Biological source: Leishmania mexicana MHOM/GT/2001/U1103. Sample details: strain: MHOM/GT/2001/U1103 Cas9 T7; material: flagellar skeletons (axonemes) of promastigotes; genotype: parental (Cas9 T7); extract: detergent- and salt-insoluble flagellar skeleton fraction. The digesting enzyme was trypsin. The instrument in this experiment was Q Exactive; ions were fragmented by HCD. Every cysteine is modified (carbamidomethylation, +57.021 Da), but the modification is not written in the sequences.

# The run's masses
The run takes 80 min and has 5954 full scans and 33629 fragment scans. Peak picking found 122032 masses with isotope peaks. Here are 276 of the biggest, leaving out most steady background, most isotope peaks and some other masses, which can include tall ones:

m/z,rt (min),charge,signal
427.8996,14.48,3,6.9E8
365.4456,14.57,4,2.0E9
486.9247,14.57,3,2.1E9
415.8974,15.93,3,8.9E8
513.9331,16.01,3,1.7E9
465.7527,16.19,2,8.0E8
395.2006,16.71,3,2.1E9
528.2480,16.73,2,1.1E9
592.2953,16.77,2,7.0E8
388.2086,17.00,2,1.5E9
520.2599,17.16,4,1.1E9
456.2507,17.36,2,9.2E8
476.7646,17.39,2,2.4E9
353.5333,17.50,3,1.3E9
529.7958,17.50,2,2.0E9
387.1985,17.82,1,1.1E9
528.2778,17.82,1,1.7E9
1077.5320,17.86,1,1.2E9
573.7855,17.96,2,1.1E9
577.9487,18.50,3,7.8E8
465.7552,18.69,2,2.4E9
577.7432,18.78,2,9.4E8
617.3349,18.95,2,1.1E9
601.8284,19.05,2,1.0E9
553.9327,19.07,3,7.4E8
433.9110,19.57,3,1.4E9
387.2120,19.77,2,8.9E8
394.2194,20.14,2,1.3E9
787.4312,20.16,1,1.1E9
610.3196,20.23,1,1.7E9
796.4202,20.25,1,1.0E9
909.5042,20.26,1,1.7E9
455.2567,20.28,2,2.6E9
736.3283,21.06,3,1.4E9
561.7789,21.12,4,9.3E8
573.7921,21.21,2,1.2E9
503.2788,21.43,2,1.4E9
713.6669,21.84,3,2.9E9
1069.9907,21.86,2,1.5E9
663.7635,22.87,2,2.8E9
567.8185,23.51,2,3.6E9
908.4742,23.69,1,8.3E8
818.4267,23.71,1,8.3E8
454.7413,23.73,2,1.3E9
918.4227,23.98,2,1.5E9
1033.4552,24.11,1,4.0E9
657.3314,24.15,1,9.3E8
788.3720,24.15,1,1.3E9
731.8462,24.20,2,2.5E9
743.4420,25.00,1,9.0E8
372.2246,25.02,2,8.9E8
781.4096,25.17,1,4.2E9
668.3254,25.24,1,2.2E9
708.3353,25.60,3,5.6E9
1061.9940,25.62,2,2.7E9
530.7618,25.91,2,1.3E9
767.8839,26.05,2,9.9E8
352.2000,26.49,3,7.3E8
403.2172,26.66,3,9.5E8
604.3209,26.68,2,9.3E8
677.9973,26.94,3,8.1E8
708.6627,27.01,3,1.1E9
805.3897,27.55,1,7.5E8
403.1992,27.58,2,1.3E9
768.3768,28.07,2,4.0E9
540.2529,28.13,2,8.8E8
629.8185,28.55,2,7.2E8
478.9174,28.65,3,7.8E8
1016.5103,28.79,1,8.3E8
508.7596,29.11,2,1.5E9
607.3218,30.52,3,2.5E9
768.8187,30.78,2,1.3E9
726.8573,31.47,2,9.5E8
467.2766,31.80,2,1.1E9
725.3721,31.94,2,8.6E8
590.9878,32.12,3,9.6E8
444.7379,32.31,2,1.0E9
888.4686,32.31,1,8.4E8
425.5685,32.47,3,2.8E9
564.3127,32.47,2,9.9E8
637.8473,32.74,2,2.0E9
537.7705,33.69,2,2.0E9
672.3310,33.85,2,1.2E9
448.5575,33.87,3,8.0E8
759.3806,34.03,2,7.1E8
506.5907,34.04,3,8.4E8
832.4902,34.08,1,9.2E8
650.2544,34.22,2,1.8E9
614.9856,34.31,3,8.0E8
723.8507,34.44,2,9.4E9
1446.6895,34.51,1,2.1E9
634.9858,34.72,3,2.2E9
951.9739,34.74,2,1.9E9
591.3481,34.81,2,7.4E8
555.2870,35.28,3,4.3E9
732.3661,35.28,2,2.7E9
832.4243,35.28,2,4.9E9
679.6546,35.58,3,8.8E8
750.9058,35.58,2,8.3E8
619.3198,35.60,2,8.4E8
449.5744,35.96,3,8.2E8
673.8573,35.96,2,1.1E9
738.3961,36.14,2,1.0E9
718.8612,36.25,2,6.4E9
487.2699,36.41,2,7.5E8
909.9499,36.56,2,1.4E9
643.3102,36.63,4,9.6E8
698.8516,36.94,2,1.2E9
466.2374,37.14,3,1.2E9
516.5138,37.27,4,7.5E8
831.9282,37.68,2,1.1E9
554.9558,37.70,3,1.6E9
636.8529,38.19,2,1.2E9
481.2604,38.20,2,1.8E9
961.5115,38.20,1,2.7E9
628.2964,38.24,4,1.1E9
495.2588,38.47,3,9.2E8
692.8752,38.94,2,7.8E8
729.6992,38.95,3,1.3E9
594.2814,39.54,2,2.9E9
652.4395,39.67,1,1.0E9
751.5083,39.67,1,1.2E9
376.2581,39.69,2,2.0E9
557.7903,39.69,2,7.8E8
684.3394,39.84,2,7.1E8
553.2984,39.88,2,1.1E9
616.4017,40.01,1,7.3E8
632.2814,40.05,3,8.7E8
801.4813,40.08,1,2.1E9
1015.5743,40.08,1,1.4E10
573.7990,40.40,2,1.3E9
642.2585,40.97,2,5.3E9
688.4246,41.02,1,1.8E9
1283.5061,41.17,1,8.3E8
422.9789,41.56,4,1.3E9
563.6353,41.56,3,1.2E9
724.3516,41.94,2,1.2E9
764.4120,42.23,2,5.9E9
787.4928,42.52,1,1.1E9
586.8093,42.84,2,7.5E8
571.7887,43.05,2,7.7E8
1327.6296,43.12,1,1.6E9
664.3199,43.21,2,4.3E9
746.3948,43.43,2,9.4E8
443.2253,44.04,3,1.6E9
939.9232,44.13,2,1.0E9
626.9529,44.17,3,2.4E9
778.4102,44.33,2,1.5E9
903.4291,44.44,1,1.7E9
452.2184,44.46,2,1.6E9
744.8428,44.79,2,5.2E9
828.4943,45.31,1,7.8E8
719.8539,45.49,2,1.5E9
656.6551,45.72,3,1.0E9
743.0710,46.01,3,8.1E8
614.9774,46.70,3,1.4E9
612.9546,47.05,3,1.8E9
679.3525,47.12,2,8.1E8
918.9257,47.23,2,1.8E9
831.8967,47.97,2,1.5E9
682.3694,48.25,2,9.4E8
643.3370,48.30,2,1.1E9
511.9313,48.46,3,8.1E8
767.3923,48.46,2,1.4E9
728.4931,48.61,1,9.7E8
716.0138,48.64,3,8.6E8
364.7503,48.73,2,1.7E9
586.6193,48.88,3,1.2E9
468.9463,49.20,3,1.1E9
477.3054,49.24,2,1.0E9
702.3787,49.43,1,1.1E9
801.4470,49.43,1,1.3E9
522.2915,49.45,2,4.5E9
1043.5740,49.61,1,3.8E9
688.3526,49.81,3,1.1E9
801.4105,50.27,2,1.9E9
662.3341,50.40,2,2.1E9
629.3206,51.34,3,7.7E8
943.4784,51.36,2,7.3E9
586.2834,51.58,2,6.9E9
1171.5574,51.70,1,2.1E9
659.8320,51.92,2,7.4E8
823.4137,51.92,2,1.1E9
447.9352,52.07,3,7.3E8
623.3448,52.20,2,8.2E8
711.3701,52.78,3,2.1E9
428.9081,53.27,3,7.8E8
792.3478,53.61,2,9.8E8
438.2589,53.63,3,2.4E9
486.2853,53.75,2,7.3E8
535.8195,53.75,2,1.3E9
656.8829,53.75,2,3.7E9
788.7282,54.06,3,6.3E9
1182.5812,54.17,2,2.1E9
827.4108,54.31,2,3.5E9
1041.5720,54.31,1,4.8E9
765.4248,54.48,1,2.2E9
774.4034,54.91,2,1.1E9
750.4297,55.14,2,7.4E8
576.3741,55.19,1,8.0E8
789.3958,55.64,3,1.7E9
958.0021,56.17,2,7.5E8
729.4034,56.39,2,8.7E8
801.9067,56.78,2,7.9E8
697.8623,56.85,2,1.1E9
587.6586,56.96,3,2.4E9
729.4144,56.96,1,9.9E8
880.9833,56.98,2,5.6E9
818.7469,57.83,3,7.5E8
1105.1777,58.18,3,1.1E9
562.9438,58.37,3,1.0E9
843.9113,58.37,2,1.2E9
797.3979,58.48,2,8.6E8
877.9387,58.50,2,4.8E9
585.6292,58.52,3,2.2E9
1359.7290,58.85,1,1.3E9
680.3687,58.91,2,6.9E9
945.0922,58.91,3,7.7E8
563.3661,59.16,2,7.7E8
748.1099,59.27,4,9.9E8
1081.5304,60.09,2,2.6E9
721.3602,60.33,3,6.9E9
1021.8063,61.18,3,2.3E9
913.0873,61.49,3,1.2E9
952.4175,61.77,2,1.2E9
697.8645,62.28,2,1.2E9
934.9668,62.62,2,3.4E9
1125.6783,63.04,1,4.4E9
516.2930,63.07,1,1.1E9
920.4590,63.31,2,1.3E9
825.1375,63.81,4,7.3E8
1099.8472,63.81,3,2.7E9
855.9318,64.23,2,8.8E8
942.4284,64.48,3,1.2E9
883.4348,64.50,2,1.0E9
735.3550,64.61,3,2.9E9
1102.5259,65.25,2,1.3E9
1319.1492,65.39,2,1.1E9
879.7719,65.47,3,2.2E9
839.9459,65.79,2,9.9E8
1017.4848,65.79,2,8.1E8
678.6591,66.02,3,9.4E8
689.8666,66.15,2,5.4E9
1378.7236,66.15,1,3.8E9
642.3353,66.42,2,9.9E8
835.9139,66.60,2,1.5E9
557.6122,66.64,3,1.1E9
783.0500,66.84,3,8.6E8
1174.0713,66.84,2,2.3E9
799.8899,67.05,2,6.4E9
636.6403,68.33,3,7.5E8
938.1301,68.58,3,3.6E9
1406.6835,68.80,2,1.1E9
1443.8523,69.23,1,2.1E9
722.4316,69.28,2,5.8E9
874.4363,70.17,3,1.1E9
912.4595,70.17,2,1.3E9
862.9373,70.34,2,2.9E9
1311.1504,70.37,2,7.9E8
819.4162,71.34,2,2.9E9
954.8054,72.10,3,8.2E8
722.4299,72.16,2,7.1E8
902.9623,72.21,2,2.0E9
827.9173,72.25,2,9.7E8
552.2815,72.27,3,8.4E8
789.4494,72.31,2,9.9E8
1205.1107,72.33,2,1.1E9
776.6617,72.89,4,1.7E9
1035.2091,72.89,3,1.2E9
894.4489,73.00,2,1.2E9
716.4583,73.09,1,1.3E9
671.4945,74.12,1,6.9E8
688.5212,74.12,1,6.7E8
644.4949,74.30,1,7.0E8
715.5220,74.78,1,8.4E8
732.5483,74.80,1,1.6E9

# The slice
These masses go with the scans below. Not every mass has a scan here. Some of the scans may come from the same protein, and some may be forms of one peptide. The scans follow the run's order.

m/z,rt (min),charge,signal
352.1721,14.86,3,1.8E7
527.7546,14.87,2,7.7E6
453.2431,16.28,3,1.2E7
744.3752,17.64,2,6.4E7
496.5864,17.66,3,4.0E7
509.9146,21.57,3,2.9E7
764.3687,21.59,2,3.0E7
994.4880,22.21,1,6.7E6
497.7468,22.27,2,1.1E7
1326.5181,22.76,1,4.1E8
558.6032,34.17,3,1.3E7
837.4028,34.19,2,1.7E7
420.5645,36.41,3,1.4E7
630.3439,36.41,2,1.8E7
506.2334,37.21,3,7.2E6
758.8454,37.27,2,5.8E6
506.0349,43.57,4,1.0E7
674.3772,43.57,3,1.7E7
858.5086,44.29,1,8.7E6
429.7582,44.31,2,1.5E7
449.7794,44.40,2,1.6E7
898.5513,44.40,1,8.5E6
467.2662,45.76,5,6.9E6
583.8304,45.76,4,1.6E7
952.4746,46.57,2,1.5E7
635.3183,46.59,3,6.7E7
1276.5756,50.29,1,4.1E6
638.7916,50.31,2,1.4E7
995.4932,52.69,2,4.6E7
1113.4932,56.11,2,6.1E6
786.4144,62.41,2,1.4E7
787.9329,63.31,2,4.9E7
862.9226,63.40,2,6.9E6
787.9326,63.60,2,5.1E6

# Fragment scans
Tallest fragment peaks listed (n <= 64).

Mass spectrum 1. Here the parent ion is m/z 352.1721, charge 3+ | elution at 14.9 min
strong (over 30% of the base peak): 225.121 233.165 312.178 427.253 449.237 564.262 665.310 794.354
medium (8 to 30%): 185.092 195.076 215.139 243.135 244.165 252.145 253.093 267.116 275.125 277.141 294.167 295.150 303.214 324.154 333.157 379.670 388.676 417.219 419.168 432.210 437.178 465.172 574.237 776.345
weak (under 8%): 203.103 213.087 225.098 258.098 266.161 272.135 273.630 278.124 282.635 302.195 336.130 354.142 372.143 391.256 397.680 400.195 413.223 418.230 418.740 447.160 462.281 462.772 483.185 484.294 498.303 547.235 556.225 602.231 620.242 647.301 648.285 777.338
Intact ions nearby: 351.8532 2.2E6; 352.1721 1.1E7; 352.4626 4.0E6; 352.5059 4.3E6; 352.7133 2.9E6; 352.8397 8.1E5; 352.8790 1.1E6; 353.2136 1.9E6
What each peak is:
mz,ion
312.178,y2
449.237,y3
233.165,a2
665.310,y5
225.121,y3²⁺
564.262,y4
794.354,y6
215.139,int. IE-CO
295.150,y2-NH3
275.125,int. HH
776.345,y6-H2O
388.676,y6-H2O²⁺
324.154,y5-H2O²⁺
294.167,y2-H2O
243.135,int. IE
432.210,y3-NH3
333.157,y5²⁺
253.093,int. DH
647.301,y5-H2O
225.098,int. DH-CO
354.142,int. TDH
282.635,y4²⁺
648.285,y5-NH3
397.680,y6²⁺
273.630,y4-H2O²⁺
547.235,y4-NH3
483.185,int. ETDH
336.130,int. TDH-H2O
Proposed peptide: FIETDHHR 90%
Source protein: Dynein heavy chain (LMXM_13_1650, E9API9)

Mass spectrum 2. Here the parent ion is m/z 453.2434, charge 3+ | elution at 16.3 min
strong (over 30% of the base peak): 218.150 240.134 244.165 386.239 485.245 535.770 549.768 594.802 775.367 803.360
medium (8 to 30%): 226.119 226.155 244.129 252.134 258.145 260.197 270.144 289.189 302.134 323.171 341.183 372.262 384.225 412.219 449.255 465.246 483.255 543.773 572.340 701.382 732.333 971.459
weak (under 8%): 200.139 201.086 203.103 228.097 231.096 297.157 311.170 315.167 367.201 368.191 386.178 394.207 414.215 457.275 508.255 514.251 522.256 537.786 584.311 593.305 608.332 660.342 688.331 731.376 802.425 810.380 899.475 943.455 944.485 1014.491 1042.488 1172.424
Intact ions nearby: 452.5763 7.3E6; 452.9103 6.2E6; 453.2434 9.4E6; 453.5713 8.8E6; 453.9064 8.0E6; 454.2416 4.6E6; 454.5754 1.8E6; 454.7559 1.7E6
What each peak is:
mz,ion
485.245,b9²⁺
549.768,b10²⁺
260.197,y2
608.332,y10²⁺
584.311,b6
Proposed peptide: AAGLRDRNDEIK 35%
Source protein: Dynein heavy chain (LMXM_13_1650, E9API9), if the peptide is right

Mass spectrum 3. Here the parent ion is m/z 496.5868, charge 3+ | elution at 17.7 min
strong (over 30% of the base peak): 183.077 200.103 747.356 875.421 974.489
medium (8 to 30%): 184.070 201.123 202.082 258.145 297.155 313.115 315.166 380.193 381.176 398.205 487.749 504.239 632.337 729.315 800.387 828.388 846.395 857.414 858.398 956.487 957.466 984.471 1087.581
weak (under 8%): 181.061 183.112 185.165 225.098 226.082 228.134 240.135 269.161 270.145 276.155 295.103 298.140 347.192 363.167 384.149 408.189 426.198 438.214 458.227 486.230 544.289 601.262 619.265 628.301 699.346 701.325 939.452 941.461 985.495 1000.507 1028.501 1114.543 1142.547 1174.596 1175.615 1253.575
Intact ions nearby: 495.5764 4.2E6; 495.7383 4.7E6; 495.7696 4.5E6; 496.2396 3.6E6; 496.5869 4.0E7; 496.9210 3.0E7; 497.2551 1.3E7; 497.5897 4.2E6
What each peak is:
mz,ion
974.489,y8
875.421,y7
183.077,b2-NH3
200.103,b2
747.356,y6
202.082,int. NS
632.337,y5
315.166,int. NSI
858.398,y7-NH3
297.155,int. NSI-H2O
857.414,y7-H2O
487.749,y8²⁺
1087.581,y9
258.145,y2-H2O
957.466,y8-NH3
201.123,int. SI
956.487,y8-H2O
184.070,int. NS-H2O
183.112,int. SI-H2O
276.155,y2
458.227,y4-H2O
347.192,y3
1174.596,y10
438.214,y7²⁺
228.134,int. VQ
486.230,int. REAE
544.289,y9²⁺
384.149,b4-NH3
Proposed peptide: AQNSIVQDREAEK 99%
Source protein: Dynein heavy chain (LMXM_13_1650, E9API9)

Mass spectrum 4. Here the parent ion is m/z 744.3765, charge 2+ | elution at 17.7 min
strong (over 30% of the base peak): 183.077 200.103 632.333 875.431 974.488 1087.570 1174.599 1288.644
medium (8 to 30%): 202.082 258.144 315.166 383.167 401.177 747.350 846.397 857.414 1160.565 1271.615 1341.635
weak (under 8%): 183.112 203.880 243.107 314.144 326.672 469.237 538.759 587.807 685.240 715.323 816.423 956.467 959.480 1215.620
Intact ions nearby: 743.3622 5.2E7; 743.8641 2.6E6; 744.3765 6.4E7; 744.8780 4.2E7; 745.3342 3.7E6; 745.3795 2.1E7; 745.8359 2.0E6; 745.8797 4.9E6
The same neutral mass as scan 3, in a different charge state and at about the same time. Recurring here: that scan's b2, y5, y8, y9 and y10.
What each peak is:
mz,ion
974.488,y8
1288.644,y11
200.103,b2
1174.599,y10
183.077,b2-NH3
1087.570,y9
632.333,y5
1271.615,y11-NH3
383.167,b4-H2O
401.177,b4
202.082,int. NS
315.166,int. NSI
1341.635,b12
258.144,y2-H2O
857.414,y7-H2O
314.144,b3
956.467,y8-H2O
243.107,int. QN
587.807,y10²⁺
Proposed peptide: AQNSIVQDREAEK 99%
Source protein: Dynein heavy chain (LMXM_13_1650, E9API9)

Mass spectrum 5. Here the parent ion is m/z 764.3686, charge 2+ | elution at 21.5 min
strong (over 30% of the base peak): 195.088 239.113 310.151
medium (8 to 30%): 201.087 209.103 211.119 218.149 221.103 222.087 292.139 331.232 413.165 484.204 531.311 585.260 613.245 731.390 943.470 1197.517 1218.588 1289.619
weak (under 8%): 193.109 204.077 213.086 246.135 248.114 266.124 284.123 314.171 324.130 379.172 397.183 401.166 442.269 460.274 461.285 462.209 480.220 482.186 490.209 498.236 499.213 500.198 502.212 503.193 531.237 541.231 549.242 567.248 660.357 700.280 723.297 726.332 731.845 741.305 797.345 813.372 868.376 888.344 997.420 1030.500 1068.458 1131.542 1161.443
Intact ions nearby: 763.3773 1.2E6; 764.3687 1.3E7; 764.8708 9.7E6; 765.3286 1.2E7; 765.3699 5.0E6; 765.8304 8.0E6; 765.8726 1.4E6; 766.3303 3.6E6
What each peak is:
mz,ion
239.113,b2
310.151,b3
1289.619,y13
1218.588,y12
218.149,y2
531.311,y5
413.165,int. PDAE
613.245,int. PDAEAE
1197.517,b12
943.470,y9
484.204,int. PDAEA
331.232,y3
209.103,int. HA
211.119,a2
292.139,b3-H2O
731.390,y7
585.260,b6
221.103,b2-H2O
201.087,int. AE
1030.500,y10
797.345,b8
284.123,int. PDA
499.213,b10²⁺
567.248,b6-H2O
213.086,int. PD
397.183,b4
1068.458,b11
868.376,b9
460.274,y4
1131.542,y11
660.357,y6
480.220,b5-H2O
997.420,b10
401.166,int. TSPD
314.171,int. AEL
490.209,b10-H2O²⁺
379.172,b4-H2O
498.236,b5
442.269,y4-H2O
Proposed peptide: THASTSPDAEAELAK 99%
Source protein: Dynein heavy chain (LMXM_13_1650, E9API9)

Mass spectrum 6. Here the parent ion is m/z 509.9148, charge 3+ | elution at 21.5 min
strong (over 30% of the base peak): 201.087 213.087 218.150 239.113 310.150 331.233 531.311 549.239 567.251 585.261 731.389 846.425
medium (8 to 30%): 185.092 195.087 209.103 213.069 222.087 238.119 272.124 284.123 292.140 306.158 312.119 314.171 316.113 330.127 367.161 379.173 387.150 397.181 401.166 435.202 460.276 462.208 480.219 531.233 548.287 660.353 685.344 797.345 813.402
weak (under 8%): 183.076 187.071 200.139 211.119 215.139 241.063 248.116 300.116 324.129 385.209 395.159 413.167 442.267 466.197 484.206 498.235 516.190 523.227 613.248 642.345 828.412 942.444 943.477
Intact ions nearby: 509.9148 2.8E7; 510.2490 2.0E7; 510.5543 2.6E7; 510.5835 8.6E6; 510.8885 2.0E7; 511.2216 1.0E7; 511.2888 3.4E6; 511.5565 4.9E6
Same neutral mass as scan 5, at another charge and at about the same time. Recurring here: that scan's b8, y2, y3, y4, y5, y6, y7 and y9.
What each peak is:
mz,ion
239.113,b2
310.150,b3
213.087,int. PD
531.311,y5
201.087,int. AE
567.251,b6-H2O
218.150,y2
846.425,y8
731.389,y7
331.233,y3
585.261,b6
314.171,int. AEL
660.353,y6
480.219,b5-H2O
397.181,b4
330.127,int. EAE
284.123,int. PDA
185.092,int. SP
401.166,int. TSPD
209.103,int. HA
797.345,b8
379.173,b4-H2O
272.124,int. AEA
387.150,int. DAEA
316.113,int. DAE
312.119,int. EAE-H2O
460.276,y4
292.140,b3-H2O
413.167,int. PDAE
613.248,int. PDAEAE
442.267,y4-H2O
187.071,int. DA
183.076,int. AE-H2O
300.116,int. SPD
385.209,int. AELA
943.477,y9
828.412,y8-H2O
484.206,int. PDAEA
498.235,b5
200.139,y2-H2O
642.345,y6-H2O
211.119,a2
Proposed peptide: THASTSPDAEAELAK 99%
Source protein: Dynein heavy chain (LMXM_13_1650, E9API9)
Further peaks fit a co-eluting peptide: CPGGTDEQHIEMR, 3+, precursor 510.55. Ions: y2 306.158, y3 435.202, y4 548.287, y5 685.344, y6 813.402, y7 942.444

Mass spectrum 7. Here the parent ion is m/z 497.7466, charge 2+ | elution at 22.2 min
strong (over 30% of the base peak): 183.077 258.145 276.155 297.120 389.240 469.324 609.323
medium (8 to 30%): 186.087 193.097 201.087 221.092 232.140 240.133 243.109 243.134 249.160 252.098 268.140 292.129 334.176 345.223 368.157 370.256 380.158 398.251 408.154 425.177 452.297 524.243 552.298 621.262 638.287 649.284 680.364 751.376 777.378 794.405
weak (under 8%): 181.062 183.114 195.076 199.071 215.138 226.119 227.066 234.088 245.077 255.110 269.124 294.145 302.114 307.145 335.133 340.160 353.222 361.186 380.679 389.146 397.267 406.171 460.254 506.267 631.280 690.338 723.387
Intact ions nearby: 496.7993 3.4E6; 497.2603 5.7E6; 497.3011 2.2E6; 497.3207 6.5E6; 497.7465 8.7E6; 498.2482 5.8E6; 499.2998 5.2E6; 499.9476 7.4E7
What each peak is:
mz,ion
297.120,b3-H2O
258.145,y2-H2O
276.155,y2
609.323,y5
389.240,y3
183.077,b2-H2O
680.364,y6
368.157,b4-H2O
292.129,int. AGY
334.176,int. GYL
794.405,y7
243.109,int. NAG
268.140,y4-NH3²⁺
552.298,y4
777.378,y7-NH3
201.087,b2
425.177,b5-H2O
406.171,int. NAGY
Proposed peptide: EANAGYLEK 99%
Source protein: Dynein heavy chain (LMXM_13_1650, E9API9)

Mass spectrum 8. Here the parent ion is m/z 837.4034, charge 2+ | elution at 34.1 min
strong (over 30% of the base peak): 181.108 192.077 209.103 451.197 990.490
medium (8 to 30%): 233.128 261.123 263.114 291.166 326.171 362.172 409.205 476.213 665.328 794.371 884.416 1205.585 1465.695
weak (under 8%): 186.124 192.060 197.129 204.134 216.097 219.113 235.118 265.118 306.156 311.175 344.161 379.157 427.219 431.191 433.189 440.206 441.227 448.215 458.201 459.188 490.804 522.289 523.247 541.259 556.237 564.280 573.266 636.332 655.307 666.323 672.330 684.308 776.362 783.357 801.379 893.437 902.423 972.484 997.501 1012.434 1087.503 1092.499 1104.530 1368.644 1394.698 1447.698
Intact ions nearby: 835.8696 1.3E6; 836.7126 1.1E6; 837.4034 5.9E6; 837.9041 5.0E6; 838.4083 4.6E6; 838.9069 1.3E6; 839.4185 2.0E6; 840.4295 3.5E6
What each peak is:
mz,ion
209.103,b2
990.490,y9
181.108,a2
451.197,y4
233.128,int. PY-CO
1465.695,y13
665.328,y6
261.123,int. PY
794.371,y7
291.166,y3
476.213,int. PYTN
1205.585,y11
326.171,int. PVE
362.172,int. PYT
564.280,y5
1104.530,y10
204.134,y2
344.161,int. PYT-H2O
427.219,int. PVET
672.330,int. PYTNPV
684.308,b6
972.484,y9-H2O
1368.644,y12
893.437,y8
776.362,y7-H2O
265.118,int. YT
235.118,int. HP
186.124,y2-H2O
1447.698,y13-H2O
197.129,int. PV
306.156,b3
573.266,int. PYTNP
1092.499,b10-H2O
433.189,y4-H2O
216.097,int. TN
1087.503,y10-NH3
Proposed peptide: AHPYTNPVETICSGK 99%
Source protein: Dynein heavy chain (LMXM_13_1650, E9API9)

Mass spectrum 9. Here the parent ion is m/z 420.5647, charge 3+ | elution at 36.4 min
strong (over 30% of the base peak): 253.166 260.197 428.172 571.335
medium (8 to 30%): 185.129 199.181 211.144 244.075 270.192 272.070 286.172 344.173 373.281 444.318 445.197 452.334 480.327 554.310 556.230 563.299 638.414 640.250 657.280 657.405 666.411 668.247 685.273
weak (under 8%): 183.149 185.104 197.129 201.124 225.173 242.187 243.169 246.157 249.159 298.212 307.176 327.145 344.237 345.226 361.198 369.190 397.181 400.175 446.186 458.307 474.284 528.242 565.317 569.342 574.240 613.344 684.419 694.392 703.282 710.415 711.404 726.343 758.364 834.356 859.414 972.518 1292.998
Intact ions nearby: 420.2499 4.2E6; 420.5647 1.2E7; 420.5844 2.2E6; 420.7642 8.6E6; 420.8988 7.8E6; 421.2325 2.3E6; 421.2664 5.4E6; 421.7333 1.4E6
What each peak is:
mz,ion
428.172,b3-H2O
260.197,y2
685.273,b5-H2O
556.230,b4-H2O
445.197,int. CRQ
444.318,y4
373.281,y3
272.070,b2-H2O
298.212,int. LAL
703.282,b5
574.240,b4
400.175,b6-NH3²⁺
242.187,y2-H2O
446.186,b3
243.169,y2-NH3
Proposed peptide: ECRQELALLK 99%
Source protein: Dynein heavy chain (LMXM_13_1650, E9API9)

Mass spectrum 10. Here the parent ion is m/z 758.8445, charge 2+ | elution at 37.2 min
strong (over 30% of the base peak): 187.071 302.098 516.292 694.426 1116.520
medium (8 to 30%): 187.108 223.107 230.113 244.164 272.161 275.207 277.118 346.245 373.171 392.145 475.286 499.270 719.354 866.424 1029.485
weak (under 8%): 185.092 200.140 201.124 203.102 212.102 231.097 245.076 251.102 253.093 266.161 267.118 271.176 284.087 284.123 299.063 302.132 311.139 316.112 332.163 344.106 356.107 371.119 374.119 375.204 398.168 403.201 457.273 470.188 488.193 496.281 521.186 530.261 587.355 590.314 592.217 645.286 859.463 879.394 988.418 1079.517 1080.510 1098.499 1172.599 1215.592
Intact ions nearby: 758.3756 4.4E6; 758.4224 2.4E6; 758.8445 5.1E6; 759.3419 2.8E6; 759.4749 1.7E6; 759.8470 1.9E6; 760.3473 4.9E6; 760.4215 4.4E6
What each peak is:
mz,ion
302.098,b3
187.071,b2
1116.520,y9
866.424,y7
1029.485,y8
187.108,int. VS
275.207,y2
719.354,y6
475.286,y4
346.245,y3
392.145,int. FED
223.107,int. SY-CO
277.118,int. FE
373.171,int. ADVS
245.076,int. ED
521.186,int. FEDE
590.314,y5
284.123,int. DVS-H2O
302.132,int. DVS
398.168,int. SYF
284.087,b3-H2O
470.188,b5-H2O
251.102,int. SY
316.112,int. DEA
200.140,int. AK
1215.592,y10
311.139,int. YF
374.119,int. EDE
488.193,b5
1098.499,y9-H2O
356.107,int. EDE-H2O
457.273,y4-H2O
Proposed peptide: DADVSYFEDEAKK 99%
Source protein: Dynein heavy chain (LMXM_13_1650, E9API9)

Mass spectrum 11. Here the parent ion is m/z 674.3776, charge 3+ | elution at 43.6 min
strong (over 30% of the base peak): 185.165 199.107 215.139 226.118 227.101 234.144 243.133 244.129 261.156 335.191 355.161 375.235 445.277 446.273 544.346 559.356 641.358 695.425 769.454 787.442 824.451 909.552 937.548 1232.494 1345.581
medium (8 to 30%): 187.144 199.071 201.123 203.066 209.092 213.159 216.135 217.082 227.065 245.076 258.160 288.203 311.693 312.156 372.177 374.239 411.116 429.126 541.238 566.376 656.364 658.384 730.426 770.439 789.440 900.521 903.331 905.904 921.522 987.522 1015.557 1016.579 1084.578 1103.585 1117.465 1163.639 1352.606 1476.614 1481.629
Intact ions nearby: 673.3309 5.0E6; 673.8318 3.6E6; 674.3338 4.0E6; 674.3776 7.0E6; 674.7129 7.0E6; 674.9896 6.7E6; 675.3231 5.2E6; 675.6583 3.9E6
What each peak is:
mz,ion
215.139,a2
261.156,y2
355.161,int. PEQ
909.552,a8
937.548,b8
243.133,b2
445.277,y4
244.129,y2-NH3
824.451,b14²⁺
769.454,b6
544.346,y5
641.358,b5
374.239,y3
372.177,b3
730.426,y6
1163.639,b10
541.238,int. PEQW
1016.579,b9-H2O
1084.578,y9
987.522,y8
Proposed peptide: LEELRKPAPEQWVALNK 99%
Source protein: Dynein heavy chain (LMXM_13_1650, E9API9)

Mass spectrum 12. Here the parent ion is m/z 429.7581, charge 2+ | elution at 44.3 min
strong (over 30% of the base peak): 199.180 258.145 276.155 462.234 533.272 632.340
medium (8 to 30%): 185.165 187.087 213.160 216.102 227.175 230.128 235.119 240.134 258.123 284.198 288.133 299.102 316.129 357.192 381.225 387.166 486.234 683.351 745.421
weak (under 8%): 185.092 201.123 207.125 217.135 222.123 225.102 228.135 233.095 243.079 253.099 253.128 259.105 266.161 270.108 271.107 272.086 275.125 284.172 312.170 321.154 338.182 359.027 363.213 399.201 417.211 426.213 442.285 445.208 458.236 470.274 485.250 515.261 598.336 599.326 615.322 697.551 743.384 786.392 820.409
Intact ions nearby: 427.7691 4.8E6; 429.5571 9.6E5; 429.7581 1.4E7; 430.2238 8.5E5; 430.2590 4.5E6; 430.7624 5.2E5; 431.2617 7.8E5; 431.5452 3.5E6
What each peak is:
mz,ion
199.180,a2
632.340,y5
462.234,y3
258.145,y2-H2O
533.272,y4
276.155,y2
258.123,int. AW
316.129,int. WE
227.175,b2
357.192,int. VAW
486.234,int. VAWE
230.128,int. AW-CO
745.421,y6
213.160,int. IV
288.133,int. WE-CO
185.165,int. IV-CO
284.198,int. IVA
387.166,int. AWE
445.208,y3-NH3
470.274,int. IVAW
515.261,y4-H2O
Proposed peptide: IIVAWEK 99%
Source protein: Dynein heavy chain (LMXM_13_1650, E9API9)

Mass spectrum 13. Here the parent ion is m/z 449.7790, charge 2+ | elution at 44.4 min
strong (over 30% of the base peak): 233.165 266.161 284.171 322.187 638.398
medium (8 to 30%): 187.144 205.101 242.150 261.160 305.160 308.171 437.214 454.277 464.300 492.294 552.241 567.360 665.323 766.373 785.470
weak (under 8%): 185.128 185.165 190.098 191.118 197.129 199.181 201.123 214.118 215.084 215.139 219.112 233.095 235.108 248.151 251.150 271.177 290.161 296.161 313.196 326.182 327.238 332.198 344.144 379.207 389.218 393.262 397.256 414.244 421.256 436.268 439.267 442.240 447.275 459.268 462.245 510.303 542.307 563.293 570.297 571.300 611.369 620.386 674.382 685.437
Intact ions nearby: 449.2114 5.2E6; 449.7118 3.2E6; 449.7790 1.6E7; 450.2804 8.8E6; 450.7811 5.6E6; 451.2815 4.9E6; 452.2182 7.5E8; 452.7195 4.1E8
What each peak is:
mz,ion
233.165,a2
284.171,y2
638.398,y6
266.161,y2-H2O
261.160,b2
454.277,y4
567.360,y5
785.470,y7
242.150,int. ALG
308.171,int. GLH
332.198,b3
421.256,int. LGLH
397.256,y3
389.218,int. FALG
436.268,y4-H2O
Proposed peptide: LFALGLHK 99%
Source protein: Dynein heavy chain (LMXM_13_1650, E9API9)

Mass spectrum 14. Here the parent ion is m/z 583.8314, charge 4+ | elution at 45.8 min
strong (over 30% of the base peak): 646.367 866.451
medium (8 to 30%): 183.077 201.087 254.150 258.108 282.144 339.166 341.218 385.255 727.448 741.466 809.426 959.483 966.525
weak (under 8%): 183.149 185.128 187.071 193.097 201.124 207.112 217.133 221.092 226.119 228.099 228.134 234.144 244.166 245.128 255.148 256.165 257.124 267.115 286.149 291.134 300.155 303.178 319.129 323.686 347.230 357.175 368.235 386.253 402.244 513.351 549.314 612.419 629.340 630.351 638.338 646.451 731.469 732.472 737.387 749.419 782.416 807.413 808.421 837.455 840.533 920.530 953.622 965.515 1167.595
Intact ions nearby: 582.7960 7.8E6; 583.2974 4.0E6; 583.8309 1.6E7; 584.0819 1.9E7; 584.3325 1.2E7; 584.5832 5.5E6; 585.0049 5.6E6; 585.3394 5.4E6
What each peak is:
mz,ion
385.255,y3
727.448,y6
840.533,y7
185.128,b2
965.515,b18-H2O²⁺
612.419,y5
513.351,y4
953.622,y8
256.165,b3
368.235,y3-NH3
Proposed peptide: LAAIEDRHTEGSVLIDVKPLR 90%
Source protein: Dynein heavy chain (LMXM_13_1650, E9API9)

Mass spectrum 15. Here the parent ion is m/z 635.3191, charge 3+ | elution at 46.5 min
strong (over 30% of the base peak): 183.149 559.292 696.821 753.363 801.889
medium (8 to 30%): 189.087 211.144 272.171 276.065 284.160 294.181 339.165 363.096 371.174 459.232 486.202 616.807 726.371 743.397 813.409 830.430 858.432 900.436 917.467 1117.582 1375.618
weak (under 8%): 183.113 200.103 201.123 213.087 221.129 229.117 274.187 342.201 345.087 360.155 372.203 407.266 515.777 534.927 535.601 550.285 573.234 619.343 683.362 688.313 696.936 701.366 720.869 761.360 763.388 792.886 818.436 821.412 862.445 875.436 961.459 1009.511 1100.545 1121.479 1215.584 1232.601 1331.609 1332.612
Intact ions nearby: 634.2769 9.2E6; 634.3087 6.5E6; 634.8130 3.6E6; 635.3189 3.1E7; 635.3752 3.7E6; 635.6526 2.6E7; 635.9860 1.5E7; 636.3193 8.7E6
What each peak is:
mz,ion
801.889,y14²⁺
559.292,y10²⁺
696.821,y12²⁺
183.149,int. LP-CO
753.363,y13²⁺
726.371,y6-NH3
900.436,y8-NH3
211.144,int. LP
616.807,y11²⁺
189.087,b2
363.096,int. CDS
272.171,y2
284.160,b3-H2O
743.397,y6
917.467,y8
486.202,int. PLCD
813.409,y7-NH3
371.174,int. PLC
1375.618,y12-NH3
830.430,y7
1117.582,y10
858.432,y15²⁺
459.232,y8²⁺
276.065,int. CD
1100.545,y10-NH3
201.123,int. SL
792.886,y14-H2O²⁺
534.927,y14³⁺
573.234,int. PLCDS
345.087,int. CDS-H2O
1215.584,y11-NH3
688.313,y12-NH3²⁺
1232.601,y11
515.777,y9²⁺
550.285,y10-H2O²⁺
372.203,y6²⁺
183.113,int. SL-H2O
Proposed peptide: TSLPLCDSLSSPSMRPR 99%
Source protein: Dynein heavy chain (LMXM_13_1650, E9API9)

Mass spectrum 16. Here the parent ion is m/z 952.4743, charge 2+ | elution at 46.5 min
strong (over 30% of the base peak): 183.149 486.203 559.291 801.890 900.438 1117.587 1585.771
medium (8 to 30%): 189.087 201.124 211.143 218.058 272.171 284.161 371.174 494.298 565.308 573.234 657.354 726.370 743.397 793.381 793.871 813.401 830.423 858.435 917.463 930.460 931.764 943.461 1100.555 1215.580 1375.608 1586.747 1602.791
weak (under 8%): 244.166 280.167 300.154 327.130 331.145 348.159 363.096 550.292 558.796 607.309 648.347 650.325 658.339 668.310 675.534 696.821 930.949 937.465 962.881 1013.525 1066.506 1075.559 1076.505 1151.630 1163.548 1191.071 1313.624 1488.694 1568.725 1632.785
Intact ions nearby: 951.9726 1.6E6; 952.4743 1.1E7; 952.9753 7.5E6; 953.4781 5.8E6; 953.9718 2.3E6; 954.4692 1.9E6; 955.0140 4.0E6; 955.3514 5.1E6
Same neutral mass as scan 15, in a different charge state and at about the same time. The peaks in common include that scan's y6, y7, y8, y10, y10²⁺, y12²⁺, y14²⁺ and y15²⁺.
What each peak is:
mz,ion
801.890,y14²⁺
559.291,y10²⁺
900.438,y8-NH3
1117.587,y10
486.203,int. PLCD
183.149,int. LP-CO
272.171,y2
1100.555,y10-NH3
726.370,y6-NH3
211.143,int. LP
1375.608,y12-NH3
943.461,precursor-H2O²⁺
371.174,int. PLC
284.161,b3-H2O
813.401,y7-NH3
743.397,y6
793.381,y14-NH3²⁺
917.463,y8
1215.580,y11-NH3
189.087,b2
573.234,int. PLCDS
201.124,int. SL
830.423,y7
1602.791,y14
494.298,b5-H2O
858.435,y15²⁺
1488.694,y13-NH3
1013.525,y9-NH3
1632.785,b15
550.292,y10-H2O²⁺
363.096,int. CDS
696.821,y12²⁺
Proposed peptide: TSLPLCDSLSSPSMRPR 99%
Source protein: Dynein heavy chain (LMXM_13_1650, E9API9)

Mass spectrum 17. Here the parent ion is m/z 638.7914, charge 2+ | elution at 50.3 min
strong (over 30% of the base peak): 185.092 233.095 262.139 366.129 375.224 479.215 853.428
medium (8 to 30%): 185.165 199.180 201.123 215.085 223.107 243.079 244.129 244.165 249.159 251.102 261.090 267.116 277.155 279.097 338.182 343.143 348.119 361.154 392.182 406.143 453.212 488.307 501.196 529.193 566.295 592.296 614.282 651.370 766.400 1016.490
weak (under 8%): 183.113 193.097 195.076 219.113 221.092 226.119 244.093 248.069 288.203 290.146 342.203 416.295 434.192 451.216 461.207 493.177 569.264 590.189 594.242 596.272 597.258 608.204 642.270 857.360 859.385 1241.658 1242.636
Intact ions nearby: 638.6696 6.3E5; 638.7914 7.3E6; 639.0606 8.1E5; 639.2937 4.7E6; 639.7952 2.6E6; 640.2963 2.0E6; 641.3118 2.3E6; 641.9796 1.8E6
What each peak is:
mz,ion
366.129,int. YSD
262.139,y2
233.095,a2
375.224,y3
853.428,y7
479.215,int. SDYL
651.370,y5
488.307,y4
348.119,int. YSD-H2O
766.400,y6
261.090,b2
1016.490,y8
392.182,int. DYL
406.143,b3-H2O
243.079,b2-H2O
529.193,int. YSDY
244.129,y2-H2O
342.203,int. LLD
493.177,b4-H2O
608.204,b5-H2O
Proposed peptide: EMYSDYLLDK 99%
Source protein: Dynein heavy chain (LMXM_13_1650, E9API9)

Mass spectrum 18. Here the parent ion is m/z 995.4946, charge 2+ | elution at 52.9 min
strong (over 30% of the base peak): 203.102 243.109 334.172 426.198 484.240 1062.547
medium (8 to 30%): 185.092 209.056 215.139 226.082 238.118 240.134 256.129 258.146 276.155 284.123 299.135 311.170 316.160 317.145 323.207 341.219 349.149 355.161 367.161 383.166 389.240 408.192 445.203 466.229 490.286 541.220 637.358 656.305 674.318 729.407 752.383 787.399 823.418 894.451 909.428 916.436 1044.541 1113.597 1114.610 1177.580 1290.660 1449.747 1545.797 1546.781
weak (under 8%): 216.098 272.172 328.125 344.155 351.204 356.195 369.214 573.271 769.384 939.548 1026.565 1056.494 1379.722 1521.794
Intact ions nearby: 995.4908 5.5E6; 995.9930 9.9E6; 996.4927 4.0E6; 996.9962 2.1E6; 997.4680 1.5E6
What each peak is:
mz,ion
1062.547,y10
484.240,int. PGTID
426.198,int. PAAAD
203.102,b2
637.358,y5
1177.580,y11
490.286,y4
256.129,int. PGT
823.418,y7
299.135,b3-H2O
240.134,int. PAA
185.092,b2-H2O
238.118,int. PGT-H2O
317.145,b3
752.383,y6
311.170,int. PAAA
445.203,b4
894.451,y8
389.240,y3
258.146,y2-H2O
284.123,int. DPA
1044.541,y10-H2O
276.155,y2
355.161,int. DPAA
1290.660,y12
369.214,int. PGTI
344.155,int. TNQ
Proposed peptide: TTNQPGTIDPAAADFTLEK 99%
Source protein: Dynein heavy chain (LMXM_13_1650, E9API9)

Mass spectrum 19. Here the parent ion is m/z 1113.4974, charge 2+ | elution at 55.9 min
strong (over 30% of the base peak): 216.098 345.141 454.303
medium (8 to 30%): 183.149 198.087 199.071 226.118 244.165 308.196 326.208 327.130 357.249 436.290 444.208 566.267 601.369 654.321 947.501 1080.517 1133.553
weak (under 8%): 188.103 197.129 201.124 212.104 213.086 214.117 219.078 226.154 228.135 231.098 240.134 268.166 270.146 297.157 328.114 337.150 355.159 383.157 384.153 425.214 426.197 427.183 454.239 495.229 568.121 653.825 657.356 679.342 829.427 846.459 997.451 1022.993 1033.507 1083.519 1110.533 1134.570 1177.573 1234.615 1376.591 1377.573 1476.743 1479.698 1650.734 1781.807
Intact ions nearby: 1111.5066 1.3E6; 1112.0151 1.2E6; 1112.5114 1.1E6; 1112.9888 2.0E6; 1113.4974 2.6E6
What each peak is:
mz,ion
454.303,y4
216.098,b2
345.141,b3
327.130,b3-H2O
357.249,y3
199.071,b2-NH3
198.087,b2-H2O
444.208,b4
1133.553,y11
601.369,y5
947.501,y9
308.196,int. PPI
436.290,y4-H2O
426.197,b4-H2O
1650.734,y16
427.183,b4-NH3
328.114,b3-NH3
1234.615,y12
188.103,a2
846.459,y8
231.098,int. TE
829.427,y8-NH3
213.086,int. TE-H2O
Proposed peptide: NTEVMGDDETGETGGMFPPIK isolated at M+1 98%
Source protein: Dynein heavy chain (LMXM_13_1650, E9API9)

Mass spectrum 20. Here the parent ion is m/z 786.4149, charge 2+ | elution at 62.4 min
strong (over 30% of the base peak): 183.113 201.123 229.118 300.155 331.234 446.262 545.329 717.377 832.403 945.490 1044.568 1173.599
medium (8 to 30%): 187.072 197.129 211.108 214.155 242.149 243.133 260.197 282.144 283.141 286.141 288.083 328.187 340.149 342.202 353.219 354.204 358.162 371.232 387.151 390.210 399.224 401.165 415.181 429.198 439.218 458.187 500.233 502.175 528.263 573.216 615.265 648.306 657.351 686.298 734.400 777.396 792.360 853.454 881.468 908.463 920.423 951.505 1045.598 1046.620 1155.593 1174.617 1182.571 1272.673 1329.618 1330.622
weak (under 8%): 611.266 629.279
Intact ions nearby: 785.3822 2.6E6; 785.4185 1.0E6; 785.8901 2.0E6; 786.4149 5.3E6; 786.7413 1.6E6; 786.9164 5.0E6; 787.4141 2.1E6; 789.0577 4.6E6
What each peak is:
mz,ion
300.155,b3
945.490,y9
832.403,y8
717.377,y7
229.118,int. EV
201.123,int. EV-CO
446.262,y4
1173.599,y11
545.329,y5
331.234,y3
286.141,int. LDG
260.197,y2
399.224,b4
401.165,int. LDGD
387.151,int. DGDV
211.108,int. EV-H2O
243.133,int. LE
328.187,int. VEV
528.263,b5
1155.593,y11-H2O
187.072,int. DA
288.083,int. DGD
358.162,int. EVE
340.149,int. EVE-H2O
1272.673,y12
282.144,b3-H2O
342.202,int. LEV
Proposed peptide: GLEVEVLDGDVDALK 98%
Source protein: Dynein heavy chain (LMXM_13_1650, E9API9)

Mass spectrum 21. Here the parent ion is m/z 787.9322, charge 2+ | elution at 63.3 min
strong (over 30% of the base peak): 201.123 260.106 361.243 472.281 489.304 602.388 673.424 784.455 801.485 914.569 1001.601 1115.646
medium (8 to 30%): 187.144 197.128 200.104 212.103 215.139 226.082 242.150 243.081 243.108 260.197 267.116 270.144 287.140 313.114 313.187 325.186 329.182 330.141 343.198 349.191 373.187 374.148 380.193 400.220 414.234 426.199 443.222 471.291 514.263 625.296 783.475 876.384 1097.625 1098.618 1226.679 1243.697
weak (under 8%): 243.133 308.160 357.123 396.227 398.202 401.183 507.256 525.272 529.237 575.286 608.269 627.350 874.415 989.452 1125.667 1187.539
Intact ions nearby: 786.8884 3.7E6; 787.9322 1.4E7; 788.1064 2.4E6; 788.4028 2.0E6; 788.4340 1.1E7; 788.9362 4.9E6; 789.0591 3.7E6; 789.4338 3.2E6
What each peak is:
mz,ion
201.123,b2
673.424,y6
260.106,int. MQ
361.243,y3
489.304,y4
801.485,y7
1001.601,y9
602.388,y5
1115.646,y10
784.455,y7-NH3
914.569,y8
472.281,y4-NH3
260.197,y2
471.291,y4-H2O
313.187,int. LQA
242.150,int. LQ
215.139,int. TL
1098.618,y10-NH3
243.108,int. QN
1243.697,y11
325.186,int. LQT-H2O
400.220,int. SLQA
1226.679,y11-NH3
414.234,int. ALQT
343.198,int. LQT
783.475,y7-H2O
329.182,int. SLQ
197.128,int. TL-H2O
1097.625,y10-H2O
374.148,int. MQN
330.141,int. QNS
187.144,int. TL-CO
200.104,int. QA
Proposed peptide: SLMQNSLQALQTLK 99%
Source protein: Dynein heavy chain (LMXM_13_1650, E9API9)

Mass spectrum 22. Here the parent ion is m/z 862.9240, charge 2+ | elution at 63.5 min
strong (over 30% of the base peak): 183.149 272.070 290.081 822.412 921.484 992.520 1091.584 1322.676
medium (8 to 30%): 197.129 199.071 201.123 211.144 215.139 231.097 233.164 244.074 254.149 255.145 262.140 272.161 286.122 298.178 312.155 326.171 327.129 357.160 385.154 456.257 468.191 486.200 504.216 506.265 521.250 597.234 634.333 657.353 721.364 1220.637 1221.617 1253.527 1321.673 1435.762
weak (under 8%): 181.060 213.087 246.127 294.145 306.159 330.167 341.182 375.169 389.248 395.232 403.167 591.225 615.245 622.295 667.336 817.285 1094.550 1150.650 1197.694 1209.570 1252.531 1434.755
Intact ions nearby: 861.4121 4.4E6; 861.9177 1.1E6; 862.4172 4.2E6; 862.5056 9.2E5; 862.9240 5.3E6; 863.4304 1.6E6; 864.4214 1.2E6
What each peak is:
mz,ion
992.520,y9
921.484,y8
822.412,y7
1091.584,y10
290.081,b2
272.070,b2-H2O
1322.676,y12 13C
1220.637,y11
721.364,y6
1321.673,y12
486.200,b4-H2O
312.155,int. TEV-H2O
231.097,int. TE
215.139,int. LT
385.154,b3-H2O
521.250,y4
197.129,int. LT-H2O
1435.762,y13 13C
272.161,int. AVT
634.333,y5
504.216,b4
201.123,int. VT
254.149,int. AVT-H2O
330.167,int. TEV
403.167,b3
306.159,y2
375.169,a3
213.087,int. TE-H2O
615.245,b5-H2O
1434.755,y13
Proposed peptide: ECLTEVAVTSLTNMR isolated at M+1 99%
Source protein: Dynein heavy chain (LMXM_13_1650, E9API9)

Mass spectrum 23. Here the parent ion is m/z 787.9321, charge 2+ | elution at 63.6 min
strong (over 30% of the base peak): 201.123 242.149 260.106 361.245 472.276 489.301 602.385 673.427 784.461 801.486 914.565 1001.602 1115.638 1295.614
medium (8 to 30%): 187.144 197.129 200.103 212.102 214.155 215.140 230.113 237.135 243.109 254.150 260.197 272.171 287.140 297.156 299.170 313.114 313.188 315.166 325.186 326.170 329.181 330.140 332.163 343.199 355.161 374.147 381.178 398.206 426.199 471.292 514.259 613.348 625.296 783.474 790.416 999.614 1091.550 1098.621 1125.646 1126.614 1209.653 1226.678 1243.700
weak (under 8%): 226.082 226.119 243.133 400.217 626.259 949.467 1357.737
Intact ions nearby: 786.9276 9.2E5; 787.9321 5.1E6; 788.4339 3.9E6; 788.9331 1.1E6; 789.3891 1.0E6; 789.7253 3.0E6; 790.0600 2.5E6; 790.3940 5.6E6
The same precursor as scan 21 and at about the same time. Shared peaks include scan 21's y4, y5, y6, y7, y8, y9, y10 and y11.
What each peak is:
mz,ion
201.123,b2
260.106,int. MQ
673.427,y6
801.486,y7
489.301,y4
361.245,y3
602.385,y5
1115.638,y10
472.276,y4-NH3
1001.602,y9
242.149,int. LQ
784.461,y7-NH3
914.565,y8
260.197,y2
471.292,y4-H2O
197.129,int. TL-H2O
313.188,int. LQA
187.144,int. TL-CO
1226.678,y11-NH3
214.155,int. LQ-CO
200.103,int. QA
329.181,int. SLQ
212.102,int. QT-H2O
243.109,int. QN
215.140,int. TL
343.199,int. LQT
1098.621,y10-NH3
325.186,int. LQT-H2O
374.147,int. MQN
297.156,int. NSL-H2O
613.348,y11-H2O²⁺
315.166,int. NSL
332.163,b3
330.140,int. QNS
230.113,int. QT
1243.700,y11
783.474,y7-H2O
1357.737,y12-NH3
400.217,int. SLQA
Proposed peptide: SLMQNSLQALQTLK 99%
Source protein: Dynein heavy chain (LMXM_13_1650, E9API9)

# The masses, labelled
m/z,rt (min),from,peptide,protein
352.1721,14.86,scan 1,FIETDHHR,Dynein heavy chain (E9API9)
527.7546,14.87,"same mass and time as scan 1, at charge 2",FIETDHHR,Dynein heavy chain (E9API9)
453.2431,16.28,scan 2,AAGLRDRNDEIK (only a guess),"Dynein heavy chain (E9API9), if the peptide is right"
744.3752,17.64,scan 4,AQNSIVQDREAEK,Dynein heavy chain (E9API9)
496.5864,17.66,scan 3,AQNSIVQDREAEK,Dynein heavy chain (E9API9)
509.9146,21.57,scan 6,THASTSPDAEAELAK,Dynein heavy chain (E9API9)
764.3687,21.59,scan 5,THASTSPDAEAELAK,Dynein heavy chain (E9API9)
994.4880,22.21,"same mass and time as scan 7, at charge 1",EANAGYLEK,Dynein heavy chain (E9API9)
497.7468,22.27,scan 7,EANAGYLEK,Dynein heavy chain (E9API9)
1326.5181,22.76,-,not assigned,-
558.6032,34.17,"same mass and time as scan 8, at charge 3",AHPYTNPVETICSGK,Dynein heavy chain (E9API9)
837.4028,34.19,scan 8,AHPYTNPVETICSGK,Dynein heavy chain (E9API9)
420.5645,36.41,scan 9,ECRQELALLK,Dynein heavy chain (E9API9)
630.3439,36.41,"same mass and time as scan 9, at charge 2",ECRQELALLK,Dynein heavy chain (E9API9)
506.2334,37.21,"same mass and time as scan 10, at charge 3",DADVSYFEDEAKK,Dynein heavy chain (E9API9)
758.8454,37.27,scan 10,DADVSYFEDEAKK,Dynein heavy chain (E9API9)
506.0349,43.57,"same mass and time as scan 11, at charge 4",LEELRKPAPEQWVALNK,Dynein heavy chain (E9API9)
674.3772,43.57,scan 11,LEELRKPAPEQWVALNK,Dynein heavy chain (E9API9)
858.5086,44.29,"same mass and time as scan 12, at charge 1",IIVAWEK,Dynein heavy chain (E9API9)
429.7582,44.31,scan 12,IIVAWEK,Dynein heavy chain (E9API9)
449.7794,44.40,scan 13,LFALGLHK,Dynein heavy chain (E9API9)
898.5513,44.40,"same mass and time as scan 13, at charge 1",LFALGLHK,Dynein heavy chain (E9API9)
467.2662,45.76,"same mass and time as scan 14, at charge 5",LAAIEDRHTEGSVLIDVKPLR,Dynein heavy chain (E9API9)
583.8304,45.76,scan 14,LAAIEDRHTEGSVLIDVKPLR,Dynein heavy chain (E9API9)
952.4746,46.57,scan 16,TSLPLCDSLSSPSMRPR,Dynein heavy chain (E9API9)
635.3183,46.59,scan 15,TSLPLCDSLSSPSMRPR,Dynein heavy chain (E9API9)
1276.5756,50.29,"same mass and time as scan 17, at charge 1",EMYSDYLLDK,Dynein heavy chain (E9API9)
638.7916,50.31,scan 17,EMYSDYLLDK,Dynein heavy chain (E9API9)
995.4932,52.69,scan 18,TTNQPGTIDPAAADFTLEK,Dynein heavy chain (E9API9)
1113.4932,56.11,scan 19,NTEVMGDDETGETGGMFPPIK isolated at M+1,Dynein heavy chain (E9API9)
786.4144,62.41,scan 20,GLEVEVLDGDVDALK,Dynein heavy chain (E9API9)
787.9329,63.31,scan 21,SLMQNSLQALQTLK,Dynein heavy chain (E9API9)
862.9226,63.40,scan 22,ECLTEVAVTSLTNMR isolated at M+1,Dynein heavy chain (E9API9)
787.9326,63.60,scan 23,SLMQNSLQALQTLK,Dynein heavy chain (E9API9)

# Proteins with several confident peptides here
- Scans 1, 3, 4, 5, 6, 7, 8, 9, 10, 11, 12, 13, 14, 15, 16, 17, 18, 19, 20, 21, 22 and 23: 18 peptides of Dynein heavy chain (LMXM_13_1650, E9API9). These scans cover residues 853-866, 894-908, 1039-1046, 1095-1115, 1127-1136, 1154-1168, 1181-1201, 1209-1223, 1227-1243, 1250-1262, 1336-1345, 1368-1380, 1410-1426, 1434-1460, 1485-1491, 1602-1616 and 1753-1761 of its 4667 residues. Scan 2 may belong here too.